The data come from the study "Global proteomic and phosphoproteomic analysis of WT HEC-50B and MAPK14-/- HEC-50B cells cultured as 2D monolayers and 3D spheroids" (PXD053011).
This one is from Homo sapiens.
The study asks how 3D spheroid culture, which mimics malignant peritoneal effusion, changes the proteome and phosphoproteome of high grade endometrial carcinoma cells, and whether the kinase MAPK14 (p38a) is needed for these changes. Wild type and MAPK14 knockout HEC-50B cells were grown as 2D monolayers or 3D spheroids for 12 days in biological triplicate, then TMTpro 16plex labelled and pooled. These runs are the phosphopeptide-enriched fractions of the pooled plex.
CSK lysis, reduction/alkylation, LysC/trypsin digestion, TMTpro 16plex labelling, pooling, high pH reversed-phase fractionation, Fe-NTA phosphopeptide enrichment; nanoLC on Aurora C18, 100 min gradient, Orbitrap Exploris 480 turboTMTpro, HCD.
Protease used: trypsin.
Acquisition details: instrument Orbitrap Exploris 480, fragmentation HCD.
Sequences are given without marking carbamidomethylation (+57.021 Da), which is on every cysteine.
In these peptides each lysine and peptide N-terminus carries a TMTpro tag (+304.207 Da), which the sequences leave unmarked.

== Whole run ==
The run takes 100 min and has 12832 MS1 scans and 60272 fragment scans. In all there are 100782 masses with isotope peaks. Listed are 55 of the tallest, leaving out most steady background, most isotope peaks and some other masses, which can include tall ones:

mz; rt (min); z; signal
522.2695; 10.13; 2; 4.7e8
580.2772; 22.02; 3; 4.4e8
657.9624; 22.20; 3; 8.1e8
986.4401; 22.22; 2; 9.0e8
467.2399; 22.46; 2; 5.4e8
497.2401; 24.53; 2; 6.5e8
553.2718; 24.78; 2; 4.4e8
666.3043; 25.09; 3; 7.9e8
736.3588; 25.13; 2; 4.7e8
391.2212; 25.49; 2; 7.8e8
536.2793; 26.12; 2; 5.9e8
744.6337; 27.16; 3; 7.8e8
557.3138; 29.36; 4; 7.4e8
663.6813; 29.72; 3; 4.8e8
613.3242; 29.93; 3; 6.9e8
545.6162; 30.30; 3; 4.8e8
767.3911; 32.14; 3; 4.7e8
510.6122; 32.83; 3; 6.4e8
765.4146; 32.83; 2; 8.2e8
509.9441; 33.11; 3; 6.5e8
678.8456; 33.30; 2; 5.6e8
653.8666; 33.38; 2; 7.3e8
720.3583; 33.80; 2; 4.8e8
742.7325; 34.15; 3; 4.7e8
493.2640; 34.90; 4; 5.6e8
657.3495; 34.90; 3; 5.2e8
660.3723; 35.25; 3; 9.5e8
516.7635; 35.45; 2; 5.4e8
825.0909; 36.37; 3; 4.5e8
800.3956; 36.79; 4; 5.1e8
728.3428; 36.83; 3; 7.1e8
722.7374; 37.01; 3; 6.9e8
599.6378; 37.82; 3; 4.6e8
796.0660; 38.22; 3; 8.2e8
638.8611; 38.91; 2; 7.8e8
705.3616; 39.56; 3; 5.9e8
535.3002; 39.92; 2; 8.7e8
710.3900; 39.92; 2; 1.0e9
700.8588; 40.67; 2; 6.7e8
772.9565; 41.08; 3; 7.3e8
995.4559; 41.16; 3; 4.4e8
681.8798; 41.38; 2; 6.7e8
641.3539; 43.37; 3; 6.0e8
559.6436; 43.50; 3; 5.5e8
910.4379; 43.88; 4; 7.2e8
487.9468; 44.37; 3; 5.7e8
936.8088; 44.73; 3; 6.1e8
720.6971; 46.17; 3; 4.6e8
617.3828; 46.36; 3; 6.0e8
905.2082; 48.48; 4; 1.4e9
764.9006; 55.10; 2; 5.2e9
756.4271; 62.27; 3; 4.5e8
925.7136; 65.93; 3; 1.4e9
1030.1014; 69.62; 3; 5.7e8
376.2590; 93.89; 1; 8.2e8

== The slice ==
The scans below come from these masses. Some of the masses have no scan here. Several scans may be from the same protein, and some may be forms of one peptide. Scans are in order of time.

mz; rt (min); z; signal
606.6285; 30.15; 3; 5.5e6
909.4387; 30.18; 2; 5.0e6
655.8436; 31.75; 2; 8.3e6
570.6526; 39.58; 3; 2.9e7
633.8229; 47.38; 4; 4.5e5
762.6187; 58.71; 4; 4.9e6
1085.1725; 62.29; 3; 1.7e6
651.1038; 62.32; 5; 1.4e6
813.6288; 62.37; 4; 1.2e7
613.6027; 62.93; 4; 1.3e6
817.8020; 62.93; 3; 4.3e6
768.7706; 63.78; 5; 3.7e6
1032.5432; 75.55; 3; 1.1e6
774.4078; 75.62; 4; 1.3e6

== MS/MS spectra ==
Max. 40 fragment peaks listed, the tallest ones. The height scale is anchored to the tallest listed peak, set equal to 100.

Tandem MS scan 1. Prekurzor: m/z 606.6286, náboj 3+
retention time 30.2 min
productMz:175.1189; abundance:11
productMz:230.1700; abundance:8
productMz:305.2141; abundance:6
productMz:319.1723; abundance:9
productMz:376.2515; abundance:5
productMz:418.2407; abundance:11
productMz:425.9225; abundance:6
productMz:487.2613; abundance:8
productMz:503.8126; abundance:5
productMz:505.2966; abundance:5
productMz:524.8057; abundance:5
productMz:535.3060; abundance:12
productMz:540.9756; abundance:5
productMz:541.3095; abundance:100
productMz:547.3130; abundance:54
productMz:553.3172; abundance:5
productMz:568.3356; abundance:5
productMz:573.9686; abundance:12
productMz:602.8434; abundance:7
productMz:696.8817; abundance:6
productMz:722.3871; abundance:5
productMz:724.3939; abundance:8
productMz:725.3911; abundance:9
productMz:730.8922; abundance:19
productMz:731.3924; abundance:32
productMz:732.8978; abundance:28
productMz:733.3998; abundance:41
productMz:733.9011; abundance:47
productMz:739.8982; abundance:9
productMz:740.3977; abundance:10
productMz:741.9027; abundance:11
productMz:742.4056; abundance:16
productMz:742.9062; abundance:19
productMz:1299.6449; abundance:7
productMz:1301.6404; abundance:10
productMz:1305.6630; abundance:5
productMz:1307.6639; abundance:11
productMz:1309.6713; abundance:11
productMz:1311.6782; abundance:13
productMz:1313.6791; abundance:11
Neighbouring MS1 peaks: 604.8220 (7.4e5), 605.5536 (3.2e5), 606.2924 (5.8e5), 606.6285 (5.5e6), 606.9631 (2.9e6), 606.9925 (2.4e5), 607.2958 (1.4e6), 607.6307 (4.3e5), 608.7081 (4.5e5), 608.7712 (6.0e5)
Peak identities: 175.12 (y1), 319.17 (y3), 418.24 (y4), 376.25 (b1), 505.30 (b2), 487.26 (y5-H3PO4), 524.81 (y7-H3PO4 2+), 503.81 (b4-H3PO4 2+), 568.34 (b5-H3PO4 2+), 573.97 (p-H3PO4 3+), 305.21 (tag ion)
Ranked matches:
- AES[Phospho]KES[Phospho]VGSR 0.90
From: Microtubule-associated protein 1S (MAP1S, Q66K74)

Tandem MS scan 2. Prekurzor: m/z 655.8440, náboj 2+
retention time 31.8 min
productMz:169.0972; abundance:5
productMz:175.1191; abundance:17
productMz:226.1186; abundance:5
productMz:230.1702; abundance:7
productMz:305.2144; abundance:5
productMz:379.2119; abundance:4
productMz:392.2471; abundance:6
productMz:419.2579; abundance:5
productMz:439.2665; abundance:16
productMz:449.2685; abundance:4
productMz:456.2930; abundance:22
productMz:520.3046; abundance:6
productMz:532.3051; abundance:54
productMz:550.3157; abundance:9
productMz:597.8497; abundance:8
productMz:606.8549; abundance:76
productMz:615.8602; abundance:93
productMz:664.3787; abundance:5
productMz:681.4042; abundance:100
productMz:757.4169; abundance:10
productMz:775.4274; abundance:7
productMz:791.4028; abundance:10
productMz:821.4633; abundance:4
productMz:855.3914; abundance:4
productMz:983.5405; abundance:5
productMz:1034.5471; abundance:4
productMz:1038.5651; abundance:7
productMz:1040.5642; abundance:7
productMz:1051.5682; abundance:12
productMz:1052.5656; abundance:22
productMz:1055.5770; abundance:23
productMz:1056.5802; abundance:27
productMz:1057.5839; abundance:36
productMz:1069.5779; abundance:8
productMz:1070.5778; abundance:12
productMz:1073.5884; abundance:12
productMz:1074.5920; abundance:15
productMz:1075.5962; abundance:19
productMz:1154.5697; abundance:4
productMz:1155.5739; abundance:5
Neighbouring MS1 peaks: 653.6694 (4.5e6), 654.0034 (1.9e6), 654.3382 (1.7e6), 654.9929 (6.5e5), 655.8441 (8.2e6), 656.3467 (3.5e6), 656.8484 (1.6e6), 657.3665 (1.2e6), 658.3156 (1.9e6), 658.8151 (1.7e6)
Peak identities: 175.12 (y1), 456.29 (y4), 681.40 (y6), 392.25 (b1), 449.27 (b2), 855.39 (b5), 439.27 (y4-NH3), 664.38 (y6-NH3), 821.46 (y8-H3PO4), 532.31 (b3-H3PO4), 757.42 (b5-H3PO4), 606.85 (p-H3PO4 2+), 169.10 (int(PA)), 226.12 (int(PQ)), 305.21 (tag ion)
Ranked matches:
- SGT[Phospho]PQPALR 0.99
From: Pleckstrin homology-like domain family B member 2 (PHLDB2, Q86SQ0)

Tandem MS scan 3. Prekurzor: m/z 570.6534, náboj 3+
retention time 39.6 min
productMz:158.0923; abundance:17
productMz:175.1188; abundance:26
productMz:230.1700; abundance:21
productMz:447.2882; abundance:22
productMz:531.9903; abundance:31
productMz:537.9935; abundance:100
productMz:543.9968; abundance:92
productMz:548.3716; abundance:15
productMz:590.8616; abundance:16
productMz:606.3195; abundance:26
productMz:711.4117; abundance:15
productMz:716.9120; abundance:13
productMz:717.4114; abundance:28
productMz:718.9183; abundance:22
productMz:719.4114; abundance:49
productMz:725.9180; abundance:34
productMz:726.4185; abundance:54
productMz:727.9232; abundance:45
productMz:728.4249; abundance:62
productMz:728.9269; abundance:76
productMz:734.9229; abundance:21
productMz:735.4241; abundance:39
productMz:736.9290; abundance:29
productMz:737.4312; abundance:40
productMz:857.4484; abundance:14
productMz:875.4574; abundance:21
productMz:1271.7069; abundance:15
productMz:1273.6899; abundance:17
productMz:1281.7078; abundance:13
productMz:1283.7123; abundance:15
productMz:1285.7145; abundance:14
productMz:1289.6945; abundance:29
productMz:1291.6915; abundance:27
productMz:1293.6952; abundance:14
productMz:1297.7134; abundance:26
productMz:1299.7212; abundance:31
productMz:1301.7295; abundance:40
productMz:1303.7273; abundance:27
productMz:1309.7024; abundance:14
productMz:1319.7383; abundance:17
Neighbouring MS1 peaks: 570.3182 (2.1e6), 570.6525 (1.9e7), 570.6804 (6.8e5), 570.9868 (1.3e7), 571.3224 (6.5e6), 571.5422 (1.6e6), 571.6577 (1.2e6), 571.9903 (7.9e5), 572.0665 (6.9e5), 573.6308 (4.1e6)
Peak identities: 175.12 (y1), 606.32 (y6), 719.41 (y7), 158.09 (y1-NH3), 875.46 (y9-H3PO4), 447.29 (b3-H3PO4 2+), 590.86 (b6-H3PO4 2+), 537.99 (p-H3PO4 3+)
Ranked matches:
- KSS[Phospho]ISSISGR 0.75
- KS[Phospho]SISSISGR 0.25
From: Pleckstrin homology-like domain family B member 2 (PHLDB2, Q86SQ0)

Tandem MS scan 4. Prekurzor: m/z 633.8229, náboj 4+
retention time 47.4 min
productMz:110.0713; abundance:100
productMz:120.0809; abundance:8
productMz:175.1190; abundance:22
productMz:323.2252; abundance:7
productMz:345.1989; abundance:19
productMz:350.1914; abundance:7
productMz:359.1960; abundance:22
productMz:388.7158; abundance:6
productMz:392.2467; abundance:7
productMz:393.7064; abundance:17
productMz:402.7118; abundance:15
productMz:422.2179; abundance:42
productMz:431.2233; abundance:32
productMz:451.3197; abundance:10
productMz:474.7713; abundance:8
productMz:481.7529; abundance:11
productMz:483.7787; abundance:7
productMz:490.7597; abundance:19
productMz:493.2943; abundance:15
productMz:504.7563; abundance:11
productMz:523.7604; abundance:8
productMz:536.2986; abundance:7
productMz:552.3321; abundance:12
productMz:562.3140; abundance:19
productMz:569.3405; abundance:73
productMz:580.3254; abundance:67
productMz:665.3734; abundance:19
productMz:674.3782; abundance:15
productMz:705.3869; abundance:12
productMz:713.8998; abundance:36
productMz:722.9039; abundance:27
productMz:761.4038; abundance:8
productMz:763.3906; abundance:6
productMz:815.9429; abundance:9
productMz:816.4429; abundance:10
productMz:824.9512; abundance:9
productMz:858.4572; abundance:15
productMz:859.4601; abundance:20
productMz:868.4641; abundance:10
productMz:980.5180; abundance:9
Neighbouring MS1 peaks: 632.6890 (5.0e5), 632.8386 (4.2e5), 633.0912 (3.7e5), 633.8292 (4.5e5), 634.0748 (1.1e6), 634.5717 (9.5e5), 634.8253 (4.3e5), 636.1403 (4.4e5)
Peak identities: 175.12 (y1), 569.34 (y5), 523.76 (y9 2+), 392.25 (b1), 493.29 (b2), 580.33 (b3), 359.20 (b4 2+), 402.71 (b5 2+), 431.22 (b6 2+), 504.76 (b7 2+), 474.77 (y9-H3PO4 2+), 665.37 (y13-H3PO4 2+), 713.90 (y14-H3PO4 2+), 815.94 (y16-H3PO4 2+), 859.46 (y17-H3PO4 2+), 562.31 (b3-H2O), 350.19 (b4-H2O 2+), 393.71 (b5-H2O 2+), 422.22 (b6-H2O 2+), 763.39 (b13-H2O 2+), 552.33 (a3), 110.07 (imm H), 120.08 (imm F), 816.44 (y16-H3PO4 2+ isotope)
Ranked matches:
- STSHSGFPPVANGPRS[Phospho]PPSLR 0.98
From: Microtubule-associated protein 1S (MAP1S, Q66K74)

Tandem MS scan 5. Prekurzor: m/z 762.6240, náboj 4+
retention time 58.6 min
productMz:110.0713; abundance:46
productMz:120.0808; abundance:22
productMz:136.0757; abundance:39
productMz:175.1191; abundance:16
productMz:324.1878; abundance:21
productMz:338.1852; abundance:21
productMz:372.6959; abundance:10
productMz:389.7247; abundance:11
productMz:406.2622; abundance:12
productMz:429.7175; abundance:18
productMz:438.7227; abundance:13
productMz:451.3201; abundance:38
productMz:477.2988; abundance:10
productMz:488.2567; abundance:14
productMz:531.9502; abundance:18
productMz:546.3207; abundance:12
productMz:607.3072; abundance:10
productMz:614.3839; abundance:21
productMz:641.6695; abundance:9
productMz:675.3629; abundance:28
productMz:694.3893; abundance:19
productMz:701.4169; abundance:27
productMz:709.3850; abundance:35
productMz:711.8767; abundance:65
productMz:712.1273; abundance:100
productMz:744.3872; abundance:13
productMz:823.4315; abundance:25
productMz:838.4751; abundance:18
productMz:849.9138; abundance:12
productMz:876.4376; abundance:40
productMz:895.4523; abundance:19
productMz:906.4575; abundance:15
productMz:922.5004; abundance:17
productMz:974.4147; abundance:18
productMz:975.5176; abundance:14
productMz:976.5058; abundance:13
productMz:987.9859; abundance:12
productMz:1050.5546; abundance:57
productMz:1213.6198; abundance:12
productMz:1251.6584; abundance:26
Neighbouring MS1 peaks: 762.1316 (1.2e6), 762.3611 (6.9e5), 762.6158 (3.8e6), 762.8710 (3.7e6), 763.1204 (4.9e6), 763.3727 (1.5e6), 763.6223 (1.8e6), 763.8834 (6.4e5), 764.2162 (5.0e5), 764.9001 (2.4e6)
Peak identities: 451.32 (y1), 614.38 (y2), 701.42 (y3), 838.48 (y4), 1050.55 (y6), 1213.62 (y7), 607.31 (y7 2+), 849.91 (y11 2+), 906.46 (y12 2+), 987.99 (y13 2+), 406.26 (b1), 477.30 (b2), 974.41 (b6), 546.32 (b3-H3PO4), 675.36 (b4-H3PO4), 876.44 (b6-H3PO4), 1251.66 (b9-H3PO4), 110.07 (imm H), 120.08 (imm F), 136.08 (imm Y)
Ranked matches:
- TAS[Phospho]ESNVYLNSFHYPDHSYK 0.85
From: Pleckstrin homology-like domain family B member 2 (PHLDB2, Q86SQ0)

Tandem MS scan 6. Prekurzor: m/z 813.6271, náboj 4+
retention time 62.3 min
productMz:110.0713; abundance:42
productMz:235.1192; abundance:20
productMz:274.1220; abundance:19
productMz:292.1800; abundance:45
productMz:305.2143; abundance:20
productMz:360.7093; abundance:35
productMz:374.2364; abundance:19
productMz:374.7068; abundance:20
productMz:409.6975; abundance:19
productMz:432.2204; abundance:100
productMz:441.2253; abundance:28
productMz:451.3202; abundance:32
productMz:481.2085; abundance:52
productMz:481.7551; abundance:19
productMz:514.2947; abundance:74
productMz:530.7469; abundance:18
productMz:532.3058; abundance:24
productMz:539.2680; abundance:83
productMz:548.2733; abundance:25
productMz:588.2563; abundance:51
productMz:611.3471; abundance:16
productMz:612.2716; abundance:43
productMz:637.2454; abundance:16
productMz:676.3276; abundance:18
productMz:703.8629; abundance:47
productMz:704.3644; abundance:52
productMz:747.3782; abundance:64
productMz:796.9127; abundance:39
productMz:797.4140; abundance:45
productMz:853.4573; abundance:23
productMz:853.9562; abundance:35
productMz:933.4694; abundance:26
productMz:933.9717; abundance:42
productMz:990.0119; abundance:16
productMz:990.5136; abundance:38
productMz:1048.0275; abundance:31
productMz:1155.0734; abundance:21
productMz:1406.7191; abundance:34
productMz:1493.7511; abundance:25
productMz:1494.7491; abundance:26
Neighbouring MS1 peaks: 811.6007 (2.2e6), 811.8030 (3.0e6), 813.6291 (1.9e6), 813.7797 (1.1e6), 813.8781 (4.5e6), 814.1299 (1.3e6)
Peak identities: 451.32 (y1), 1406.72 (y8), 703.86 (y8 2+), 1493.75 (y9), 747.38 (y9 2+), 796.91 (y10 2+), 853.46 (y11 2+), 933.47 (y12 2+), 990.01 (y13 2+), 637.25 (b8 2+), 612.27 (b3-H3PO4), 481.21 (b6-H3PO4 2+), 530.75 (b7-H3PO4 2+), 588.26 (b8-H3PO4 2+), 110.07 (imm H), 305.21 (tag ion), 704.36 (y8 2+ isotope), 797.41 (y10 2+ isotope), 853.96 (y11 2+ isotope), 933.97 (y12 2+ isotope), 1494.75 (y9 isotope)
Ranked matches:
- S[Phospho]AS[Phospho]PHDVDLCLVSPCEFEHRK 0.99
From: Microtubule-associated protein 1S (MAP1S, Q66K74)

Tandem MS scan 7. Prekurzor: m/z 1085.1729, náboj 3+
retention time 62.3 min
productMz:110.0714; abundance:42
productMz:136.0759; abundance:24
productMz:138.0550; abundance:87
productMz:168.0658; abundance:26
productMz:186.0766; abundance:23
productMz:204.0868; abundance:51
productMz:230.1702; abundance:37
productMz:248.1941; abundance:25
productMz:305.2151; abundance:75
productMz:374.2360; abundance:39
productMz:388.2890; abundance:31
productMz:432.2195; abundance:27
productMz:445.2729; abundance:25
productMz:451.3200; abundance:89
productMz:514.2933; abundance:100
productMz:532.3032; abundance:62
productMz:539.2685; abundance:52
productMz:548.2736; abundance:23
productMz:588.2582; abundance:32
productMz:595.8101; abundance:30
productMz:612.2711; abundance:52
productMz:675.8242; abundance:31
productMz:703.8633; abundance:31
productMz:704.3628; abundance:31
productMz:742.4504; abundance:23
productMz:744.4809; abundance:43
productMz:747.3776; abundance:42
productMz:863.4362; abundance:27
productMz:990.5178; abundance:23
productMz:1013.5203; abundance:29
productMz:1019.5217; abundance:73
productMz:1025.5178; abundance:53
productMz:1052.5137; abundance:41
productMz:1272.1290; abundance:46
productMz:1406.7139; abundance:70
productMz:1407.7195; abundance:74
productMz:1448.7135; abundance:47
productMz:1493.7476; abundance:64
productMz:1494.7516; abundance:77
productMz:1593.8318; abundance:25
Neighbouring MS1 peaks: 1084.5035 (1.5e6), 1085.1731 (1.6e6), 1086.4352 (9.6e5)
Peak identities: 451.32 (y1), 744.48 (y3), 1406.71 (y8), 703.86 (y8 2+), 1493.75 (y9), 747.38 (y9 2+), 445.27 (b2-H3PO4), 612.27 (b3-H3PO4), 588.26 (b8-H3PO4 2+), 110.07 (imm H), 305.22 (tag ion), 704.36 (y8 2+ isotope), 1407.72 (y8 isotope), 1494.75 (y9 isotope)
Ranked matches:
- S[Phospho]AS[Phospho]PHDVDLCLVSPCEFEHRK picked at isotope +2 0.90
From: Microtubule-associated protein 1S (MAP1S, Q66K74)

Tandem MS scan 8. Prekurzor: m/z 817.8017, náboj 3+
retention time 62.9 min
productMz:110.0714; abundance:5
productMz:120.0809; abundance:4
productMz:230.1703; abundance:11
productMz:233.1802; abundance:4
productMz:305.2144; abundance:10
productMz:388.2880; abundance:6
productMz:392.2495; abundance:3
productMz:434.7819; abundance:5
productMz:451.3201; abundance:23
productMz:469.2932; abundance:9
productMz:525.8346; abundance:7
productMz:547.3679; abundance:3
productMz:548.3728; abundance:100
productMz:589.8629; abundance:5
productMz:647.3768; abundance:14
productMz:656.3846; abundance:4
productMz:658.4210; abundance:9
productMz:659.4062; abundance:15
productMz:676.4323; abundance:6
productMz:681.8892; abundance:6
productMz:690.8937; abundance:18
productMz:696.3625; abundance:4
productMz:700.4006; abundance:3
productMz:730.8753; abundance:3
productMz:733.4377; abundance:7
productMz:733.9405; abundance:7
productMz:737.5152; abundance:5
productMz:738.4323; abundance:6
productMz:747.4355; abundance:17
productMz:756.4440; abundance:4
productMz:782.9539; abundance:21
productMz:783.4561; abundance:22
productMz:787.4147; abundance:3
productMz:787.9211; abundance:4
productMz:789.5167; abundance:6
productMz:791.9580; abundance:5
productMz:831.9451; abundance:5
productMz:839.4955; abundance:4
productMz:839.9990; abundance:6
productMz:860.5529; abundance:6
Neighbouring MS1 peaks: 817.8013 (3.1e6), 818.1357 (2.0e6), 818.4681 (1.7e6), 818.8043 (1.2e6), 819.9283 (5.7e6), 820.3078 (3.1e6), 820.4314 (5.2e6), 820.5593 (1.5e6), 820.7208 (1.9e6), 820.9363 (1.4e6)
Peak identities: 451.32 (y1), 548.37 (y2), 676.43 (y3), 789.52 (y4), 860.55 (y5), 737.52 (b1), 434.78 (b2 2+), 696.36 (b6 2+), 831.95 (b9 2+), 658.42 (y3-H2O), 659.41 (y3-NH3), 469.29 (b3-H3PO4 2+), 525.83 (b4-H3PO4 2+), 589.86 (b5-H3PO4 2+), 647.38 (b6-H3PO4 2+), 690.89 (b7-H3PO4 2+), 730.88 (b7-H2O 2+), 747.44 (b8-H3PO4 2+), 787.41 (b8-H2O 2+), 782.95 (b9-H3PO4 2+), 839.50 (b10-H3PO4 2+), 305.21 (tag ion), 783.46 (b9-H3PO4 2+ isotope), 787.92 (b8-H2O 2+ isotope), 840.00 (b10-H3PO4 2+ isotope)
Ranked matches:
- KMS[Phospho]IQDSLALQPK 0.99
From: Pleckstrin homology-like domain family B member 2 (PHLDB2, Q86SQ0)

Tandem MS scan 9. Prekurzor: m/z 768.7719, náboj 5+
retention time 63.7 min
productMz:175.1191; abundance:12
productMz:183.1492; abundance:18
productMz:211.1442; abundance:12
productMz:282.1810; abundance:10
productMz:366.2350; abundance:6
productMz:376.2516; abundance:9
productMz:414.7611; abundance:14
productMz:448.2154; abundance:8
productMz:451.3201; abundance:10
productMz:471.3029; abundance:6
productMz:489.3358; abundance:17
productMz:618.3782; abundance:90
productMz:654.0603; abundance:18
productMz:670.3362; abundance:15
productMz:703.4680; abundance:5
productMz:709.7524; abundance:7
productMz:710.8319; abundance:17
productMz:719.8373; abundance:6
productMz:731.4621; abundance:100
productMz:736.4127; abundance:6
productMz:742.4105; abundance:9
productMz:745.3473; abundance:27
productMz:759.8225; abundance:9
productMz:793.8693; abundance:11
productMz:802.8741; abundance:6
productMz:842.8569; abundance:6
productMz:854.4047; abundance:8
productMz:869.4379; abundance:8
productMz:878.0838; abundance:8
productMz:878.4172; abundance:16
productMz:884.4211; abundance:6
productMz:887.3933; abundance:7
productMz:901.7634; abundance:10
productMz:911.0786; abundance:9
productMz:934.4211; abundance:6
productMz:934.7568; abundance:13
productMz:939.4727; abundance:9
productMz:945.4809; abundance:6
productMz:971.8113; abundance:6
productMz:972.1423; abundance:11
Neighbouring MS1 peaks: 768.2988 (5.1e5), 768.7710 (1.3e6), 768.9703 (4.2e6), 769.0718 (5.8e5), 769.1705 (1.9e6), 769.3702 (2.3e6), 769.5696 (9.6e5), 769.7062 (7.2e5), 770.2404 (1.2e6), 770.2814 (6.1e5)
Peak identities: 175.12 (y1), 448.22 (y4), 745.35 (y7), 759.82 (y13 2+), 376.25 (b1), 489.34 (b2), 618.38 (b3), 731.46 (b4), 710.83 (y13-H3PO4 2+), 842.86 (y15-H3PO4 2+), 703.47 (a4), 183.15 (int(LP-CO)), 211.14 (int(LP)), 282.18 (int(PLA))
Ranked matches:
- ALELPLAASSIPRPRT[Phospho]PS[Phospho]PESHRS[Phospho]PAEGSER 0.30
- ALELPLAAS[Phospho]SIPRPRTPS[Phospho]PESHRS[Phospho]PAEGSER 0.15
- ALELPLAASS[Phospho]IPRPRTPS[Phospho]PESHRS[Phospho]PAEGSER 0.10
- ALELPLAASSIPRPRT[Phospho]PS[Phospho]PES[Phospho]HRSPAEGSER 0.05
From: Microtubule-associated protein 1S (MAP1S, Q66K74), if the peptide is right

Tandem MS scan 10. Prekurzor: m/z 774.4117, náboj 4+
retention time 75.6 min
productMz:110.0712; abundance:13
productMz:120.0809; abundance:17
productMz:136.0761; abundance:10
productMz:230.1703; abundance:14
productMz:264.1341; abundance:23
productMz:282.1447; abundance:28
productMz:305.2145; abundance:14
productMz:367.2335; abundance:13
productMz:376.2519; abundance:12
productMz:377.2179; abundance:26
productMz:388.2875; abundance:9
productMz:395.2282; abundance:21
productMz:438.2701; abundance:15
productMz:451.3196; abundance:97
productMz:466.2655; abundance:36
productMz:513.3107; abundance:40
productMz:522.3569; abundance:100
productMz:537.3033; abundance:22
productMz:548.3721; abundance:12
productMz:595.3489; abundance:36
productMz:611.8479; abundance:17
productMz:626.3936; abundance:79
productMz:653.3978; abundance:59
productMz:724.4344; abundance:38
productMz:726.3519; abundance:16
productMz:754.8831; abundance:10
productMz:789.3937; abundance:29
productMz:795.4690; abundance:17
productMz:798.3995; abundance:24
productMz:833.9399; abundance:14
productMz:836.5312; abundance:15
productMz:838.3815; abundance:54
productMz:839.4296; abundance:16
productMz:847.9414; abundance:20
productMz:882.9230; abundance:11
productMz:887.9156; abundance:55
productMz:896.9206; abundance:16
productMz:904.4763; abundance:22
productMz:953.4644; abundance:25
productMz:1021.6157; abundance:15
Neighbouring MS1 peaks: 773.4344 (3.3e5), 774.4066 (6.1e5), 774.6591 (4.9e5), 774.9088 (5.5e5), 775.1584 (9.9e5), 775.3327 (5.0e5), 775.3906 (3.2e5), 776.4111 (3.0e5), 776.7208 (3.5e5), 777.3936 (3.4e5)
Peak identities: 451.32 (y1), 522.36 (y2), 653.40 (y3), 724.43 (y4), 795.47 (y5), 595.35 (y9 2+), 376.25 (b1), 513.31 (b2), 626.39 (b3), 836.53 (b5), 1021.62 (b7), 611.85 (b9 2+), 896.92 (b14 2+), 953.46 (b15 2+), 438.27 (b6-H2O 2+), 754.88 (b12-H3PO4 2+), 798.40 (b13-H3PO4 2+), 838.38 (b13-H2O 2+), 847.94 (b14-H3PO4 2+), 887.92 (b14-H2O 2+), 904.48 (b15-H3PO4 2+), 264.13 (int(PPS-H2O)), 282.14 (int(PPS)), 395.23 (int(LPPS)), 466.27 (int(PPSLA)), 537.30 (int(PPSLAA)), 110.07 (imm H), 305.21 (tag ion)
Ranked matches:
- AHLPLGQSNS[Phospho]CGSVLPPSLAAMAK 0.70
- AHLPLGQS[Phospho]NSCGSVLPPSLAAMAK 0.10
- AHLPLGQSNSCGS[Phospho]VLPPSLAAMAK 0.05
From: Pleckstrin homology-like domain family B member 2 (PHLDB2, Q86SQ0)

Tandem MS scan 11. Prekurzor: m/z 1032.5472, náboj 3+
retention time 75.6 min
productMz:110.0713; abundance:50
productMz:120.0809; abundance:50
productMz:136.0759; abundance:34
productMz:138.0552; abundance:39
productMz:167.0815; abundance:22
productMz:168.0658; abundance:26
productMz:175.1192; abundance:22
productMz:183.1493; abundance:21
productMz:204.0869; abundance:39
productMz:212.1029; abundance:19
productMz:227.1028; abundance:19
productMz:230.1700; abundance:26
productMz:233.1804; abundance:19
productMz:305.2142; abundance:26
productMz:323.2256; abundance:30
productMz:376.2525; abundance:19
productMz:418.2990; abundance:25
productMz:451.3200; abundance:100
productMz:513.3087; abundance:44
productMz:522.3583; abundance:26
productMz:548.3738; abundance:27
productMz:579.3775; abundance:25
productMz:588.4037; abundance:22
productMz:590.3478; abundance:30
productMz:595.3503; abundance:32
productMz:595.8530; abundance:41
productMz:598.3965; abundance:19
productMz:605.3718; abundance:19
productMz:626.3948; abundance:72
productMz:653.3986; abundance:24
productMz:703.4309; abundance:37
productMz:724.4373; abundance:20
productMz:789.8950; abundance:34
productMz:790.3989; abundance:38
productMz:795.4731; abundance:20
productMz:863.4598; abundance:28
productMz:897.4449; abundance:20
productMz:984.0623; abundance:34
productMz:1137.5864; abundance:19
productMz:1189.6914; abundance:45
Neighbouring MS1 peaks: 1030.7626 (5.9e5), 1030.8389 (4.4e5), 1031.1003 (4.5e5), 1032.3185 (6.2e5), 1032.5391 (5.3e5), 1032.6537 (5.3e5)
Peak identities: 451.32 (y1), 522.36 (y2), 653.40 (y3), 724.44 (y4), 795.47 (y5), 1189.69 (y9), 595.35 (y9 2+), 376.25 (b1), 513.31 (b2), 626.39 (b3), 598.40 (a3), 110.07 (imm H), 305.21 (tag ion), 595.85 (y9 2+ isotope)
Ranked matches:
- AHLPLGQS[Phospho]NSCGSVLPPSLAAMAK picked at isotope +1 0.35
- AHLPLGQSNS[Phospho]CGSVLPPSLAAMAK picked at isotope +1 0.30
- AHLPLGQSNSCGS[Phospho]VLPPSLAAMAK picked at isotope +1 0.25
From: Pleckstrin homology-like domain family B member 2 (PHLDB2, Q86SQ0)

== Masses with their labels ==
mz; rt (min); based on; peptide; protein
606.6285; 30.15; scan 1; AES[Phospho]KES[Phospho]VGSR; MAP1S
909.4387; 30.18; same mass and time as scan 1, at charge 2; AES[Phospho]KES[Phospho]VGSR; MAP1S
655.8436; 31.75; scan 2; SGT[Phospho]PQPALR; PHLDB2
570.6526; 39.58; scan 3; KSS[Phospho]ISSISGR (site uncertain); PHLDB2
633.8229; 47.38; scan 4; STSHSGFPPVANGPRS[Phospho]PPSLR; MAP1S
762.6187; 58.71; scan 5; TAS[Phospho]ESNVYLNSFHYPDHSYK; PHLDB2
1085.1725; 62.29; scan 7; S[Phospho]AS[Phospho]PHDVDLCLVSPCEFEHRK picked at isotope +2; MAP1S
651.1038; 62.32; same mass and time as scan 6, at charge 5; S[Phospho]AS[Phospho]PHDVDLCLVSPCEFEHRK; MAP1S
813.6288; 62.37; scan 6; S[Phospho]AS[Phospho]PHDVDLCLVSPCEFEHRK; MAP1S
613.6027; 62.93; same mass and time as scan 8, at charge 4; KMS[Phospho]IQDSLALQPK; PHLDB2
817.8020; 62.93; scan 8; KMS[Phospho]IQDSLALQPK; PHLDB2
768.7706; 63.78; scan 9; ALELPLAASSIPRPRT[Phospho]PS[Phospho]PESHRS[Phospho]PAEGSER (only a guess); MAP1S, if the peptide is right
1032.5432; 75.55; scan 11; AHLPLGQS[Phospho]NSCGSVLPPSLAAMAK picked at isotope +1 (site uncertain); PHLDB2
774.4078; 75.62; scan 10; AHLPLGQSNS[Phospho]CGSVLPPSLAAMAK (site uncertain); PHLDB2

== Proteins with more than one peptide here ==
- Scans 1, 4, 6 and 7: 3 peptides of Microtubule-associated protein 1S (MAP1S, Q66K74). These scans cover residues 470-479, 567-587 and 729-749 of its 1059 residues. Scan 9 may belong here too.
- Scans 2, 3, 5, 8, 10 and 11: 5 peptides of Pleckstrin homology-like domain family B member 2 (PHLDB2, Q86SQ0). These scans cover residues 210-222, 402-410, 413-422, 925-948 and 978-997 of its 1253 residues.